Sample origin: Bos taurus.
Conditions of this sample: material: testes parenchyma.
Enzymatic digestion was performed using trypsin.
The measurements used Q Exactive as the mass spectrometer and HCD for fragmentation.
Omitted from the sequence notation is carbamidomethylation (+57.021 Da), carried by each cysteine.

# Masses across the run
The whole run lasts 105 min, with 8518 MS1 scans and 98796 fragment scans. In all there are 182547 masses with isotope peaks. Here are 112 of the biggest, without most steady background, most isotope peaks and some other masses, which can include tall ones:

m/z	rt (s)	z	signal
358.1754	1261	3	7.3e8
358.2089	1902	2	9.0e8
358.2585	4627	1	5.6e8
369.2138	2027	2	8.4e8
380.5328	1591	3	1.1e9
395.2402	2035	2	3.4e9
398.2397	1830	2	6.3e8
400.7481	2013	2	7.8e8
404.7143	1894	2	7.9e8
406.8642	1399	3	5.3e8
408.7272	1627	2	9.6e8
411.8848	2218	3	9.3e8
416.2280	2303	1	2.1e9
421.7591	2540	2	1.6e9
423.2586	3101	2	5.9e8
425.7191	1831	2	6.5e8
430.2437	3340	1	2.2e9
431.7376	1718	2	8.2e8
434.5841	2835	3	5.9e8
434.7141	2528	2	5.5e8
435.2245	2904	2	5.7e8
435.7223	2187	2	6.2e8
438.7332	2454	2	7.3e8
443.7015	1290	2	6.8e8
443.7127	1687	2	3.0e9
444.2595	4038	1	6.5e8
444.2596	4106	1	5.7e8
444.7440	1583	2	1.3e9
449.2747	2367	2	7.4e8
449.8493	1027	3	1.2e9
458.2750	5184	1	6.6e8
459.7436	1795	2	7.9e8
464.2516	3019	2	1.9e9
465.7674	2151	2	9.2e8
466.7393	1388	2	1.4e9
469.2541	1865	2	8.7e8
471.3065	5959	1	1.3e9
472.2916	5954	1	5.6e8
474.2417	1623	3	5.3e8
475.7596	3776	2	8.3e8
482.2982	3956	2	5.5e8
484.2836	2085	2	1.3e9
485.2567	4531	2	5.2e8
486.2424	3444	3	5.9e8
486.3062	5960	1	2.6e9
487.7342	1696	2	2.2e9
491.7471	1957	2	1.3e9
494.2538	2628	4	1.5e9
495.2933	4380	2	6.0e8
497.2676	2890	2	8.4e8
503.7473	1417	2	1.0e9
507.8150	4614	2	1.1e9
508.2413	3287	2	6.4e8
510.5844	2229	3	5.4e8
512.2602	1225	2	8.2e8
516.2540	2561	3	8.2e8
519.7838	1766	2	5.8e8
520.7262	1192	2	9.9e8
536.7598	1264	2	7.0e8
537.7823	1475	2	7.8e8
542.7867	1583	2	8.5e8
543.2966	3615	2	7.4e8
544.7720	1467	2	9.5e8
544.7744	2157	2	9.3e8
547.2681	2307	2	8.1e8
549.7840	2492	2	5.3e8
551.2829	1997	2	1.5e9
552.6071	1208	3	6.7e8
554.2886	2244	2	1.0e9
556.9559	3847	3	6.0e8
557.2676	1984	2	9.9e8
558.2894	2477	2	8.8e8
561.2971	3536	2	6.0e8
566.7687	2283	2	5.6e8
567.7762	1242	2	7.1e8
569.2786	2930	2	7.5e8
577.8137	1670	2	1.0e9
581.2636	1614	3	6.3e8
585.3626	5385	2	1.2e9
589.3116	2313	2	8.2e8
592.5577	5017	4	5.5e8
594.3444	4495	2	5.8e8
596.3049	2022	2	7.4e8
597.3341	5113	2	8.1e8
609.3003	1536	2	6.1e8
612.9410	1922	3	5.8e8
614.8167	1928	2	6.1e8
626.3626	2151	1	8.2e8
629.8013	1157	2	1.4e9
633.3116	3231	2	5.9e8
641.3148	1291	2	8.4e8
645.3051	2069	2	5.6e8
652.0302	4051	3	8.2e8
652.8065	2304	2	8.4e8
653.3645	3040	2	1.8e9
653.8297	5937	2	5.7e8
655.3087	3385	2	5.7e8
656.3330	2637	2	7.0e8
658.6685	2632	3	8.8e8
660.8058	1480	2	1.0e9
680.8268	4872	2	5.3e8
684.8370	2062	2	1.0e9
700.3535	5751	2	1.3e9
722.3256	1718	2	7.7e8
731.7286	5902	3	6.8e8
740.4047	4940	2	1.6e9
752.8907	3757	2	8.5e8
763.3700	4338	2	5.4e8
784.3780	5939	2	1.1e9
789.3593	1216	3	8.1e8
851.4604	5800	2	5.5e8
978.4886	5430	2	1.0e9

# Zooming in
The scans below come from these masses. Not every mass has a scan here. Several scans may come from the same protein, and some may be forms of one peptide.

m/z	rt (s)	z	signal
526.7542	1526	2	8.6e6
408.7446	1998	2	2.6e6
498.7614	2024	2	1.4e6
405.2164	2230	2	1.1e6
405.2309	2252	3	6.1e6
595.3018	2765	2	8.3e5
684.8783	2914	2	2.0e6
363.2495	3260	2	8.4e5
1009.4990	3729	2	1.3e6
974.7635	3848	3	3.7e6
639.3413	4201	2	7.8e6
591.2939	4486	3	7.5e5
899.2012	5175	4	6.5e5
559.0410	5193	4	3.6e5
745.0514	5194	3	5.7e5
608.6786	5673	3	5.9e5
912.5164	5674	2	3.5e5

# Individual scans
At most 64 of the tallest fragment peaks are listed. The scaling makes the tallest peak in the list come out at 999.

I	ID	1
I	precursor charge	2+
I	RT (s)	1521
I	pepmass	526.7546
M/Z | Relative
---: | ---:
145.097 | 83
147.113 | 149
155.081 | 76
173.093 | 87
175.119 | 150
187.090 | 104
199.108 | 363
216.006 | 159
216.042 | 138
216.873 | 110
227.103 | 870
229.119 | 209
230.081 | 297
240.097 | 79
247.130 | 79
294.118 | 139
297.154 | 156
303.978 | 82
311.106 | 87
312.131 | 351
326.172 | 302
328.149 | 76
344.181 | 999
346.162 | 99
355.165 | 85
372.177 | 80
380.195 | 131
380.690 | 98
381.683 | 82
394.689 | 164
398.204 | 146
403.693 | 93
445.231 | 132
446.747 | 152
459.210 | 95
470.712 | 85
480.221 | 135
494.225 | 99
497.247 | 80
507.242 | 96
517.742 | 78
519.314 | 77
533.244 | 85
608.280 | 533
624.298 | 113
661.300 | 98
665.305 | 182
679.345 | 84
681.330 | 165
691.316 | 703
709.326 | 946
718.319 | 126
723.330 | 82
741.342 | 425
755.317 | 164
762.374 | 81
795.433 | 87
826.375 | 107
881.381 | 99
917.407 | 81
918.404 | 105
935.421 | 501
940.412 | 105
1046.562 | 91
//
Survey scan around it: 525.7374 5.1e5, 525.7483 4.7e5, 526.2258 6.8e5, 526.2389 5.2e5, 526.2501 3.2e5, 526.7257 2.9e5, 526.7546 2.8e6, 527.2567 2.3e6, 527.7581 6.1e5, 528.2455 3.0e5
Peak labels: y2 +EV (247.130), y3 +P (344.181), y4 +T (445.231), b3 +SSH (312.131), b5 +PA (480.221), b6 +Q (608.280), b7 +T (709.326), b7++ (355.165), b8++ +P (403.693), b9 +E (935.421), y2-H2O (229.119), y3-H2O (326.172), b3-H2O (294.118), b7-H2O (691.316), b7-H2O++ (346.162), b8-H2O++ (394.689), b9-H2O (917.407), b9-NH3 (918.404), b9-H2O++ (459.210), a7 (681.330), int TP (199.108), int PE (227.103), int PAQ (297.154), int TPE (328.149), int PAQT (398.204), int PAQTPE (624.298)
Leading candidate: SSHPAQTPEV - secure
Protein: Large ribosomal subunit protein bL17m (MRPL17, Q3T0L3)

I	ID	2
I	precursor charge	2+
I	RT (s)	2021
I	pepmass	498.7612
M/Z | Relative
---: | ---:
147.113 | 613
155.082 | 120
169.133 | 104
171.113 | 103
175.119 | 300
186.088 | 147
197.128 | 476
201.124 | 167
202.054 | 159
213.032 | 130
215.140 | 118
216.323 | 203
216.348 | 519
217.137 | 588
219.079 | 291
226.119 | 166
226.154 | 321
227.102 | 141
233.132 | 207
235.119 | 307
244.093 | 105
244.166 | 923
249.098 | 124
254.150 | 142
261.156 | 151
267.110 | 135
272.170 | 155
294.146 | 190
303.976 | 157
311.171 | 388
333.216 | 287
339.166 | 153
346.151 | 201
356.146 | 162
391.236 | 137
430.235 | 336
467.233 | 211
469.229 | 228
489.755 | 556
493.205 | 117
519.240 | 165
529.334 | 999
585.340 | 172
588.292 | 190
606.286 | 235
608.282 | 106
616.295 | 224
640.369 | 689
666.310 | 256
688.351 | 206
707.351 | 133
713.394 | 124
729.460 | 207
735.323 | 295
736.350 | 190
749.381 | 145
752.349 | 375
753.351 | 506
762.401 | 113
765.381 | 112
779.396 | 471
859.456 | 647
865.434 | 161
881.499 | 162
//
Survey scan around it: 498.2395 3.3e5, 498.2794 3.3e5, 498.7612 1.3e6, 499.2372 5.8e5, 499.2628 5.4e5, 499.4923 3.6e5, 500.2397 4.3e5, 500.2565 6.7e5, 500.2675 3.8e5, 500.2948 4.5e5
Peak labels: y1 +K (147.113), y2 +P (244.166), y3 +F (391.236), y6 +EEI (762.401), y7 +P (859.456), y7++ (430.235), b2 +HP (235.119), b4 +EE (493.205), b5 +I (606.286), b6 +F (753.351), y2-H2O (226.154), b3-H2O (346.151), prec-H2O++ (489.755), int PEE (356.146), int PEEI (469.229), int PEEIF (616.295)
Leading candidate: HPEEIFPK - secure
Protein: Small ribosomal subunit protein uS9m (MRPS9, Q58DQ5)

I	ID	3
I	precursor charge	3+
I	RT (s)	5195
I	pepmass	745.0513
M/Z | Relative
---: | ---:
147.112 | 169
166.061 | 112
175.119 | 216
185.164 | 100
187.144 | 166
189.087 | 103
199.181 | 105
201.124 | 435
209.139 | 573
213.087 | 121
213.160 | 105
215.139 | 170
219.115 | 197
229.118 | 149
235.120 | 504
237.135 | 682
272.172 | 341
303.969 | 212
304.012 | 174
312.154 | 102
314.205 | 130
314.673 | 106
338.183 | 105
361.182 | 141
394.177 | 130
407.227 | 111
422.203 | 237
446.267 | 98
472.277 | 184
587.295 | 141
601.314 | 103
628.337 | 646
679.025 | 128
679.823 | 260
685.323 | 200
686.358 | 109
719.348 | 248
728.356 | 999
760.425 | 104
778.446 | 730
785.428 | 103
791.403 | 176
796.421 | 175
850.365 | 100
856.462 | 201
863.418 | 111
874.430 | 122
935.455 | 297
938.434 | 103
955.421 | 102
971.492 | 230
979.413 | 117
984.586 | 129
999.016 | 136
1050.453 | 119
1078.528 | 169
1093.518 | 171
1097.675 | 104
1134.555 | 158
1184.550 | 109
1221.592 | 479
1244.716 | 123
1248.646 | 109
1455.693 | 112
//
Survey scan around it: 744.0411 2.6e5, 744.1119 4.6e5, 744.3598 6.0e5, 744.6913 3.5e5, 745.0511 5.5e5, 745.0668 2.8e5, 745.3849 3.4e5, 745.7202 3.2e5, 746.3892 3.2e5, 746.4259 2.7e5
Peak labels: y1 +R (175.119), y2 +P (272.172), y4 +WE (587.295), y5 +V (686.358), y6 +V (785.428), y7 +A (856.462), y8 +D (971.492), y9 +Y (1134.555), y10 +S (1221.592), y11++ +H (679.823), y12 +P (1455.693), y12++ (728.356), y17++ (999.016), b2 +HV (237.135), b3 +T (338.183), b7 (778.446), y12-H2O++ (719.348), b7-H2O (760.425), a2 (209.139), int VL-CO (185.164), int VT (201.124), int DP (213.087), int VL (213.160), int LD (229.118), int PH (235.120), int TVL (314.205)
Leading candidate: HVTVLLDPHSYDAVVWEPR - secure
Protein: Prostacyclin synthase (PTGIS, Q29626)

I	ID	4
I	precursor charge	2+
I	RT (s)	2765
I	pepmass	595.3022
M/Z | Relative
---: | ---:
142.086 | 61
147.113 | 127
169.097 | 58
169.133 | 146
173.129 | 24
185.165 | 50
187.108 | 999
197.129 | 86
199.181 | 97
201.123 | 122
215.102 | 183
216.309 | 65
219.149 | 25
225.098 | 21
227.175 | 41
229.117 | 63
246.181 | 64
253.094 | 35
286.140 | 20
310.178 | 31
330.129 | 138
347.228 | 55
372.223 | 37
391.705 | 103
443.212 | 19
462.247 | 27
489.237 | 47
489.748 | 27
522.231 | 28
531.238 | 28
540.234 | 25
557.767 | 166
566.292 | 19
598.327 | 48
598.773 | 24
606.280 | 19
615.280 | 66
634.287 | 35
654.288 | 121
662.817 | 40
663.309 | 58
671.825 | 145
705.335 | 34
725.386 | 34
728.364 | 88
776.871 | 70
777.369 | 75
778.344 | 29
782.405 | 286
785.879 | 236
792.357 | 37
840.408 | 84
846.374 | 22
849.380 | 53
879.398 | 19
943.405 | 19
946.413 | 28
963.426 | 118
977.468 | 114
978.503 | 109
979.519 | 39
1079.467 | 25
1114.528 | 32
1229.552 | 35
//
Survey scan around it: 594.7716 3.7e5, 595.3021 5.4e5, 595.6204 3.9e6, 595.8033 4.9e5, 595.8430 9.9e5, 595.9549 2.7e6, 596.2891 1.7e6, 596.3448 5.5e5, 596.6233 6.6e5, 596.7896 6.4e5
Peak labels: y3 +TWR (462.247), y5 +GD (634.287), y6 +A (705.335), y7 +S (792.357), y8 +G (849.380), y9 +N (963.426), b2 +LL (227.175), b8 (728.364), y9-NH3 (946.413), a2 (199.181)
Leading candidate: LLNGSAGDTWR - probable
Protein: Tumor necrosis factor receptor superfamily member 16 (NGFR, A0AAA9RXI7)

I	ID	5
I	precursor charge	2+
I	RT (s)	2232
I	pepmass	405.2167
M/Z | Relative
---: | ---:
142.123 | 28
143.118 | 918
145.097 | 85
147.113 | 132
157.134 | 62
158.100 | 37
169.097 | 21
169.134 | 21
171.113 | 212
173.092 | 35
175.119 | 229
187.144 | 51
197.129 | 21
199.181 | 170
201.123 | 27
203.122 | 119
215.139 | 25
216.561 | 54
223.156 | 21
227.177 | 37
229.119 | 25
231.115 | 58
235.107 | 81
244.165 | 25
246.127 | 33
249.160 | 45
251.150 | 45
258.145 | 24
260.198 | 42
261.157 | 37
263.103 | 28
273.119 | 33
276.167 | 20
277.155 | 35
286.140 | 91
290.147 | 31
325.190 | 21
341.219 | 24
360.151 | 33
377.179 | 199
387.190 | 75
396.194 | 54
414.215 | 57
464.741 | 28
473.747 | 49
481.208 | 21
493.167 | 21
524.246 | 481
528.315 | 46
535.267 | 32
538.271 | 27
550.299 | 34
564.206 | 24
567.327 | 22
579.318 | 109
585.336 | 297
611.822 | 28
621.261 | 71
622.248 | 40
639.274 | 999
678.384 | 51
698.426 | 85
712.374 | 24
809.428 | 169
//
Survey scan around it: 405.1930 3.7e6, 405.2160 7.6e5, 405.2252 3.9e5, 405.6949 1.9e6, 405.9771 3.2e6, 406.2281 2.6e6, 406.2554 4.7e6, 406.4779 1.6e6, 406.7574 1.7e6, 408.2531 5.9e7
Peak labels: y1 +K (147.113), y2 +I (260.198), y5 +MTS (579.318), y6 +V (678.384), b2 +MV (231.115), a2 (203.122), prec (809.428)
Leading candidate: MVMTSIK - probable
Protein: Isoleucine--tRNA ligase, cytoplasmic (IARS1, A0AAA9TK25)

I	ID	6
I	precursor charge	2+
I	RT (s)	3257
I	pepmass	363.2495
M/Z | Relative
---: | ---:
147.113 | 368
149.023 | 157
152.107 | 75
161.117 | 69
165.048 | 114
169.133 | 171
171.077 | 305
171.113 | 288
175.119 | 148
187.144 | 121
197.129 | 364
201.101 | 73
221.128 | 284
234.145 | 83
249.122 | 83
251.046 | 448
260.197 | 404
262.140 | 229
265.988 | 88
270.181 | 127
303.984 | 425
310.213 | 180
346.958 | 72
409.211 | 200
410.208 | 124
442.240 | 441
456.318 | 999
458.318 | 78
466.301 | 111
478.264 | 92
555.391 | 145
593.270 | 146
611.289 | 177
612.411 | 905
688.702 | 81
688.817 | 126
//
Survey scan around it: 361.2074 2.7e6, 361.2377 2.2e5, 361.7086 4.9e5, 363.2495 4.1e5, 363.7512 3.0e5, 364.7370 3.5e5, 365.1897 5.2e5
Peak labels: y1 +K (147.113), y2 +I (260.197), y4 +PV (456.318), y5 +V (555.391), y6 +G (612.411), b2 +IG (171.113), b3 +V (270.181), b5 +PV (466.301), int VP-CO (169.133), int VP (197.129), int PVI (310.213)
Leading candidate: IGVPVIK - probable
Protein: Protein arginine N-methyltransferase 9 (PRMT9, A5PJT3)

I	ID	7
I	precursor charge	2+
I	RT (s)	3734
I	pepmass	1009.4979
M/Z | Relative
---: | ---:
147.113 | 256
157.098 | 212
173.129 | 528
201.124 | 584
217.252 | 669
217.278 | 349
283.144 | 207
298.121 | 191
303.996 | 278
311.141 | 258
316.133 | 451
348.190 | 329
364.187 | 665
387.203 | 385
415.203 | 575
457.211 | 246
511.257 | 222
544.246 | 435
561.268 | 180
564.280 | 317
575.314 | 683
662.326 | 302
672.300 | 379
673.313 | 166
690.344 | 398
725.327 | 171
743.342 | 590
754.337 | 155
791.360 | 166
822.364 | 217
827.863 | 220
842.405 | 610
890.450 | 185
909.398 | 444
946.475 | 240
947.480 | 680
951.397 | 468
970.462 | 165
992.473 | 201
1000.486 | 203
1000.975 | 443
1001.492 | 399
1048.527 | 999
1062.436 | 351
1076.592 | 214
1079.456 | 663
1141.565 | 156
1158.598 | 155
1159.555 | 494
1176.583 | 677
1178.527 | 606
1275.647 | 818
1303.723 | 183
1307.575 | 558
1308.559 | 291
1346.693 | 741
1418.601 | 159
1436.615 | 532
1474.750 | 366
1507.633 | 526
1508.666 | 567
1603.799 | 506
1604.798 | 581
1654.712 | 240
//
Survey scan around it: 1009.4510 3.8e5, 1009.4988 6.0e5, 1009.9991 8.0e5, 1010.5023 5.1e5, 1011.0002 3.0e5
Peak labels: y1 +K (147.113), y3 +NS (348.190), y5 +NL (575.314), y6 +D (690.344), y8 +SL (890.450), y9 +G (947.480), y10 +T (1048.527), y11 +Q (1176.583), y12 +V (1275.647), y13 +A (1346.693), y14 +Q (1474.750), y15 +E (1603.799), b3 +SPM (316.133), b4 +V (415.203), b5 +E (544.246), b6 +Q (672.300), b7 +A (743.342), b8 +V (842.405), b9 +Q (970.462), y6-NH3 (673.313), y11-NH3 (1159.555), b3-H2O (298.121), b7-H2O (725.327), a2 (157.098), a4 (387.203), prec-H2O++ (1000.486), prec-NH3++ (1000.975), int SL-CO (173.129), int SL (201.124), int PMVE (457.211), y15 isotope (1604.798)
Leading candidate: SPMVEQAVQTGSLDNLNSK - secure
Protein: LSM family member 14B (LSM14B, E1BEY9)

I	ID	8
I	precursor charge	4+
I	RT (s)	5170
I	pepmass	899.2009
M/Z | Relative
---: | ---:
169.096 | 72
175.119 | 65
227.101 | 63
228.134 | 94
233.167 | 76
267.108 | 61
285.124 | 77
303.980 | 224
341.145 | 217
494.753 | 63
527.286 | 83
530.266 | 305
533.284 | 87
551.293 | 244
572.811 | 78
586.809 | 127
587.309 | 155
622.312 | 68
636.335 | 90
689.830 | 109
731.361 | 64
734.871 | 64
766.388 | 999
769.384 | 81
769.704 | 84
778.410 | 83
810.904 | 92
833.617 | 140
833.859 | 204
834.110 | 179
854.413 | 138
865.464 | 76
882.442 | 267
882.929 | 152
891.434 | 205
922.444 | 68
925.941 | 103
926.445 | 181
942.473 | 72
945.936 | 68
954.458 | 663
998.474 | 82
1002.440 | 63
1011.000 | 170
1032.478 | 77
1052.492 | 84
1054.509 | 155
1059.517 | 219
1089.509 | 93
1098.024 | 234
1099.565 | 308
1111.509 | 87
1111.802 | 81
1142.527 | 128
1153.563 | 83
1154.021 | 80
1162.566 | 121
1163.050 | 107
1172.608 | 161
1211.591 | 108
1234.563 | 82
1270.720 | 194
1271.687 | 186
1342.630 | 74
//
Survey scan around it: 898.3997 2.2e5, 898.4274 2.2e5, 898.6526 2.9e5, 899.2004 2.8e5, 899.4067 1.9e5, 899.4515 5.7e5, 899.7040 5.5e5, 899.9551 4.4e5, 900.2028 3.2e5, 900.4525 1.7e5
Peak labels: y1 +R (175.119), y6 (766.388), y7 +V (865.464), y9 +PH (1099.565), y12++ +SFQ (731.361), y16++ (882.442), y17++ +S (925.941), y18++ +G (954.458), y19++ +L (1011.000), y20++ +S (1054.509), y21++ +S (1098.024), y23++ +VQ (1211.591), b5 (551.293), b8 +PQD (891.434), b9++ +P (494.753), b10 +A (1059.517), b10++ (530.266), b11 +I (1172.608), b11++ (586.809), b12 +V (1271.687), b12++ (636.335), y18-NH3++ (945.936), y21-NH3++ (1089.509), y22-NH3++ (1153.563), b5-H2O (533.284), b14-H2O++ (734.871), b15-H2O++ (778.410), int PA (169.096), int VQ (228.134), int PQD (341.145), b11++ isotope (587.309), y17++ isotope (926.445)
Leading candidate: AQHTLPQDPAIVQSSLGSGSASSFQPHVPYSPFR - secure
Protein: LSM family member 14B (LSM14B, E1BEY9)

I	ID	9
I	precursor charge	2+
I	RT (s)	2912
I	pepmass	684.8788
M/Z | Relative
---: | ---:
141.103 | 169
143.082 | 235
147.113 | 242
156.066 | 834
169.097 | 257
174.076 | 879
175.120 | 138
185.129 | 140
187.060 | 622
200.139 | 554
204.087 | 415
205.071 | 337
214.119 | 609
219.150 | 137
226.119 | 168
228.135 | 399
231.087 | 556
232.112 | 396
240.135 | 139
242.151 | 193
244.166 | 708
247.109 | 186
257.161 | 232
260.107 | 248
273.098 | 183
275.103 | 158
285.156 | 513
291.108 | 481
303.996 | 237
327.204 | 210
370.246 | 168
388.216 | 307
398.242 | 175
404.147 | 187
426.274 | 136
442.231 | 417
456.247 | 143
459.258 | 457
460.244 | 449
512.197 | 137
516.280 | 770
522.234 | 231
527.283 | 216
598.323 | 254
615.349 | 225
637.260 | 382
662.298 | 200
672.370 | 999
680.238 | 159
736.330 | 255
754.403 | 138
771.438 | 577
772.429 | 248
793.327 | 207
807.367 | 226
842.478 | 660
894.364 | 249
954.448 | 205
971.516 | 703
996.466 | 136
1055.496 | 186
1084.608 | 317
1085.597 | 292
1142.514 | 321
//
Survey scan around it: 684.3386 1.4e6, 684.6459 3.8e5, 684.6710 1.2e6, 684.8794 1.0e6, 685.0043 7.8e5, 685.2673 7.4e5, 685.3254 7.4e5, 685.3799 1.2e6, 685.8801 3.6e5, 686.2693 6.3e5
Peak labels: y1 +K (147.113), y4 +PSQ (459.258), y5 +G (516.280), y6 +V (615.349), y7 +G (672.370), y8 +V (771.438), y9 +A (842.478), y10 +E (971.516), y11 +L (1084.608), b2 +AA (143.082), b3 +A (214.119), b4 +A (285.156), b5 +L (398.242), b6 +E (527.283), b7 +A (598.323), y2-H2O (257.161), y4-NH3 (442.231), a5 (370.246), int AAAL (327.204)
Leading candidate: AAAALEAVGVGPSQK - secure
Protein: Protein phosphatase 6 regulatory subunit 2 (PPP6R2, G3X7E2)
Probable co-eluting peptide: NLSTFAVDGGTCK (2+), giving b2 (228.135), y5 (522.234), y6 (637.260), y7 (736.330), y8 (807.367), y11 (1142.514)

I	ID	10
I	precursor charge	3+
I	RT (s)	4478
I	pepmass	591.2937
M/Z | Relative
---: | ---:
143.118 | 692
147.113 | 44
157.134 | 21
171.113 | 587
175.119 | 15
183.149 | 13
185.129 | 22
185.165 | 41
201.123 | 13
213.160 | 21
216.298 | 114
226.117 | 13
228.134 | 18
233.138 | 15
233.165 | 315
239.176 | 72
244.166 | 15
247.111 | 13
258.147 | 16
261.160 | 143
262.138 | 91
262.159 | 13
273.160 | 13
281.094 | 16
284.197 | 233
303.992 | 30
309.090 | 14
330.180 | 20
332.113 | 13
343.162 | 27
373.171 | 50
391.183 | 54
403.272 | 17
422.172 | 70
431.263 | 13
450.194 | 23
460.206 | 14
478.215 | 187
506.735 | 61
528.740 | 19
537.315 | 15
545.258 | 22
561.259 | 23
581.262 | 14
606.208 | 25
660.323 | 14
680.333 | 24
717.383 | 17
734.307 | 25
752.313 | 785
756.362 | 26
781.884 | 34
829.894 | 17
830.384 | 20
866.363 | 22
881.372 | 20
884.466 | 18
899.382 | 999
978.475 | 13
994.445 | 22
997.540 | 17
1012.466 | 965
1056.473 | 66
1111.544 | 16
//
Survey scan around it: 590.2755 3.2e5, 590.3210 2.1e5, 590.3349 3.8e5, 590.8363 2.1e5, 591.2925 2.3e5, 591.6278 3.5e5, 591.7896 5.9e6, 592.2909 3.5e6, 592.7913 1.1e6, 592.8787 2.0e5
Peak labels: y1 +K (147.113), y3 +DE (391.183), y5 +PG (545.258), y9 (1056.473), y9++ (528.740), y13++ (756.362), y14++ +F (829.894), b2 +IF (261.160), y2-H2O (258.147), y3-H2O (373.171), a2 (233.165)
Leading candidate: IFDVQLPHYNPGDEK - probable
Protein: Prostacyclin synthase (PTGIS, Q29626)

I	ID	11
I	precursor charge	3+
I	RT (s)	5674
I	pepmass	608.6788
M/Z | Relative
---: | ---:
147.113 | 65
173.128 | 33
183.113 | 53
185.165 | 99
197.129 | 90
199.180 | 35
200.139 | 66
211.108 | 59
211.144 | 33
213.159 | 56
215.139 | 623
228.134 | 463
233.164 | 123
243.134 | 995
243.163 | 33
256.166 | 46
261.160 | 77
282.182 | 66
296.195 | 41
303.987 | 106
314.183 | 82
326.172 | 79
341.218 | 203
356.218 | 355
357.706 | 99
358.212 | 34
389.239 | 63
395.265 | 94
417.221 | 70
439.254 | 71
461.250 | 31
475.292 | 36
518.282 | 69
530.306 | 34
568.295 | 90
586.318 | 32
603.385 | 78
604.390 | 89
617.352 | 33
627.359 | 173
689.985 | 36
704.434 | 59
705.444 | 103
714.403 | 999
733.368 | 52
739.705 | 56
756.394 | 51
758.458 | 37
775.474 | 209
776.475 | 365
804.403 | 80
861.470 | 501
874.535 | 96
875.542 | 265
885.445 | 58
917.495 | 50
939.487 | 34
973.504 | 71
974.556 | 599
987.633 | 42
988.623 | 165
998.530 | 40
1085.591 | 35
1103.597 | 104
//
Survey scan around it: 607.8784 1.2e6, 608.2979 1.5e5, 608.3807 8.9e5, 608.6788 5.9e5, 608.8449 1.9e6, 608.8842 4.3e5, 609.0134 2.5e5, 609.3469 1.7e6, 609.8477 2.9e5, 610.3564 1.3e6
Peak labels: y4 (417.221), y5 +L (530.306), y6 +P (627.359), y6++ (314.183), y7 +E (756.394), y8 +E (885.445), y9 +L (998.530), b3 +AAI (256.166)
Leading candidate: AAILTTVGVLEEPLGNAR - probable
Protein: Protein phosphatase 6 regulatory subunit 2 (PPP6R2, G3X7E2)
Probable co-eluting peptide: LELFPVELEK (2+), giving y1 (147.113), b2 (243.134), b3 (356.218), y3 (389.239), y4 (518.282), y5 (617.352), y6 (714.403), y7 (861.470), y8 (974.556), y9 (1103.597)

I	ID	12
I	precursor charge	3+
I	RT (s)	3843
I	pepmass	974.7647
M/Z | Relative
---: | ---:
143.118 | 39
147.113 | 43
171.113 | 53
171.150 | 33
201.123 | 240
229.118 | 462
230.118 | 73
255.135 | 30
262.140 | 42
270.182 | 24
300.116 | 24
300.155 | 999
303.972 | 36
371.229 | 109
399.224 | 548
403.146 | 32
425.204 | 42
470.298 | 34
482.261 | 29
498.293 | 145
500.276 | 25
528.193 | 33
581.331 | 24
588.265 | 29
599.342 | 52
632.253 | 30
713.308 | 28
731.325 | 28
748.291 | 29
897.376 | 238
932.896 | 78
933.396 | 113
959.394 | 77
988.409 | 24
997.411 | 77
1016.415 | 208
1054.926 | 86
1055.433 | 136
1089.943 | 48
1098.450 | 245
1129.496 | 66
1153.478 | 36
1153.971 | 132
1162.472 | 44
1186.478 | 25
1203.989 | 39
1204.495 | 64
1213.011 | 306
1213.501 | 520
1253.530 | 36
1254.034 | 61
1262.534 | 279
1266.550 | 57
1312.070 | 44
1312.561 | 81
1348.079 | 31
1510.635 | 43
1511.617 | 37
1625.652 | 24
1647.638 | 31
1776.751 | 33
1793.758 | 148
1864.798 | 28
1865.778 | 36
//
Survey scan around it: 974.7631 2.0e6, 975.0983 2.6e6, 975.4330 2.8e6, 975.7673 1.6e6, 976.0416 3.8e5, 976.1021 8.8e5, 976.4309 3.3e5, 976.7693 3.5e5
Peak labels: y1 +K (147.113), y2 +D (262.140), y3 +Y (425.204), y4 +Y (588.265), y5 +C (748.291), y7 +PN (959.394), y8 +G (1016.415), y9 +L (1129.496), y10 +H (1266.550), y12 +ED (1510.635), y13 +D (1625.652), y15++ +PA (897.376), y16 +A (1864.798), y16++ (932.896), y17++ +E (997.411), y18++ +D (1054.926), y19++ +S (1098.450), y20++ +Q (1162.472), y21++ +T (1213.011), y22++ +V (1262.534), y23++ +V (1312.070), b2 +DL (229.118), b3 +A (300.155), b4 +V (399.224), b5 +V (498.293), b6 +T (599.342), y17-H2O++ (988.409), y19-NH3++ (1089.943), y20-H2O++ (1153.478), y20-NH3++ (1153.971), y21-H2O++ (1203.989), y21-NH3++ (1204.495), y22-H2O++ (1253.530), y22-NH3++ (1254.034), b6-H2O (581.331), b17-NH3 (1776.751), a2 (201.123), a4 (371.229), a5 (470.298), int AV-CO (143.118), int AV (171.113), int AVV (270.182), int SDEA (403.146), int PADED (528.193), y16++ isotope (933.396), y18++ isotope (1055.433), y23++ isotope (1312.561)
Leading candidate: DLAVVTQSDEAPADEDHLGPNCYYDK - secure
Protein: LSM family member 14B (LSM14B, E1BEY9)

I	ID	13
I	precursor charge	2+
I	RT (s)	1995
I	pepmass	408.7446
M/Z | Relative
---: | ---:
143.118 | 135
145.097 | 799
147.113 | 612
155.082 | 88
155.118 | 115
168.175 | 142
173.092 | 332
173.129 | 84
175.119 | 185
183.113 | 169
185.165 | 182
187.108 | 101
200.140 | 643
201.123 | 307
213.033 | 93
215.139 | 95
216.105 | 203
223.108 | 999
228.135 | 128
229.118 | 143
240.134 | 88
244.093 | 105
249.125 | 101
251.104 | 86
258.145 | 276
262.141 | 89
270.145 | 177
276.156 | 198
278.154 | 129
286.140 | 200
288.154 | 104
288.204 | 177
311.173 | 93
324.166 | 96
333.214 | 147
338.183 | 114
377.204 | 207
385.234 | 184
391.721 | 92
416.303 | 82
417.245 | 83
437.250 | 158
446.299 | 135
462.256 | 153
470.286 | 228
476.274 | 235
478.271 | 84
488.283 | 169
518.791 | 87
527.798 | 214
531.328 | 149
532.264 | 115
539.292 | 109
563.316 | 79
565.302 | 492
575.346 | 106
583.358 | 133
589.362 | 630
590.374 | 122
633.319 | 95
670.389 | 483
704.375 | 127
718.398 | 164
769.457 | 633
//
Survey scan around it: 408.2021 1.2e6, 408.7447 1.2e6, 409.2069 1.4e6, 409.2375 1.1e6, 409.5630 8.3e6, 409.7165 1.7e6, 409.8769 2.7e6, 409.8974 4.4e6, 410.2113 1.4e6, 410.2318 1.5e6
Peak labels: y1 +K (147.113), y2 +E (276.156), y3 +T (377.204), y4 +V (476.274), y5 +L (589.362), b2 +NI (228.135), b6 (670.389), y2-H2O (258.145), a2 (200.140)
Leading candidate: NILVTEK - favoured

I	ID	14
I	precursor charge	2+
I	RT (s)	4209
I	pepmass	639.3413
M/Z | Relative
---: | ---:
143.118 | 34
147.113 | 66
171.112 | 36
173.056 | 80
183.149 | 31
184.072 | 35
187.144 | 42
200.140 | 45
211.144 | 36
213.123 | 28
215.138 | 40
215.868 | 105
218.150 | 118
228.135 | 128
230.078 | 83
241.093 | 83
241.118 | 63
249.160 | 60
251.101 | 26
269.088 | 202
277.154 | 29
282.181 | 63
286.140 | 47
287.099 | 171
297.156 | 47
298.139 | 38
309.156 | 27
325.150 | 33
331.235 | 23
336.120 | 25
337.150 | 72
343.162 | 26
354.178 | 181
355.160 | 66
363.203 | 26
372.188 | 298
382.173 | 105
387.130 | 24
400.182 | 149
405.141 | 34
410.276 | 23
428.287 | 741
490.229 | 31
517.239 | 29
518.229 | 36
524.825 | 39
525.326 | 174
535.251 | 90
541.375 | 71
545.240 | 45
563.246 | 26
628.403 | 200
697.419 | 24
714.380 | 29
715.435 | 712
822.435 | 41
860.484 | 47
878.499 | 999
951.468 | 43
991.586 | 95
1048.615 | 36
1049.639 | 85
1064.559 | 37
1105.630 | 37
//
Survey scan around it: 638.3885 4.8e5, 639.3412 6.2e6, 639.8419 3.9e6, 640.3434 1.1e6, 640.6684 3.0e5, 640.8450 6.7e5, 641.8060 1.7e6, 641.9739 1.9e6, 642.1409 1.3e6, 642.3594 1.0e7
Peak labels: y1 +K (147.113), y2 +A (218.150), y3 +L (331.235), y4 +P (428.287), y5 +L (541.375), y6 +S (628.403), y7 +S (715.435), y8 +Y (878.499), y9 +L (991.586), y11 +GG (1105.630), b2 +GD (173.056), b3 +G (230.078), b4 +G (287.099), b5 +L (400.182), b6 +Y (563.246), y2-H2O (200.140), y4-H2O (410.276), y7-H2O (697.419), y8-H2O (860.484), b4-H2O (269.088), b5-H2O (382.173), b6-H2O (545.240), a5 (372.188), a6 (535.251), int GL-CO (143.118), int GL (171.112), int LP-CO (183.149), int LP (211.144), int GGL (228.135), int LY-CO (249.160), int YS (251.101), int LY (277.154), int PLA (282.181), int DGGL (343.162)
Leading candidate: GDGGLYSSLPLAK - secure
Protein: Tumor necrosis factor receptor superfamily member 16 (NGFR, A0AAA9RXI7)

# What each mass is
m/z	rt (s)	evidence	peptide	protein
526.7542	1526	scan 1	SSHPAQTPEV	MRPL17
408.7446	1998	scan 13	NILVTEK (uncertain)	-
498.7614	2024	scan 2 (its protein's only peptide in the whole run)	HPEEIFPK	MRPS9 (rests on one peptide)
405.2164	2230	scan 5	MVMTSIK	IARS1
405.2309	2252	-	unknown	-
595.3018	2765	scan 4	LLNGSAGDTWR	NGFR
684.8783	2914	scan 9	AAAALEAVGVGPSQK	PPP6R2
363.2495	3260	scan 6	IGVPVIK	PRMT9
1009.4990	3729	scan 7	SPMVEQAVQTGSLDNLNSK	LSM14B
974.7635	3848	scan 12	DLAVVTQSDEAPADEDHLGPNCYYDK	LSM14B
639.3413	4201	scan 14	GDGGLYSSLPLAK	NGFR
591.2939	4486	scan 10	IFDVQLPHYNPGDEK	PTGIS
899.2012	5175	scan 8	AQHTLPQDPAIVQSSLGSGSASSFQPHVPYSPFR	LSM14B
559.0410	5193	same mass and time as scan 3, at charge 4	HVTVLLDPHSYDAVVWEPR	PTGIS
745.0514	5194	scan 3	HVTVLLDPHSYDAVVWEPR	PTGIS
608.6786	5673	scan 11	AAILTTVGVLEEPLGNAR	PPP6R2
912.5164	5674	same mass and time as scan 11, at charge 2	AAILTTVGVLEEPLGNAR	PPP6R2

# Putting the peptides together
- Scans 3 and 10: 2 peptides of Prostacyclin synthase (PTGIS, Q29626). These scans cover residues 73-91 and 107-121 of its 500 residues.
- Scans 4 and 14: 2 peptides of Tumor necrosis factor receptor superfamily member 16 (NGFR, A0AAA9RXI7). These scans cover residues 363-375 and 382-392 of its 459 residues.
- Scans 7, 8 and 12: 3 peptides of LSM family member 14B (LSM14B, E1BEY9). These scans cover residues 85-118, 193-211 and 328-353 of its 424 residues.
- Scans 9 and 11: 2 peptides of Protein phosphatase 6 regulatory subunit 2 (PPP6R2, G3X7E2). These scans cover residues 326-343 and 808-822 of its 925 residues.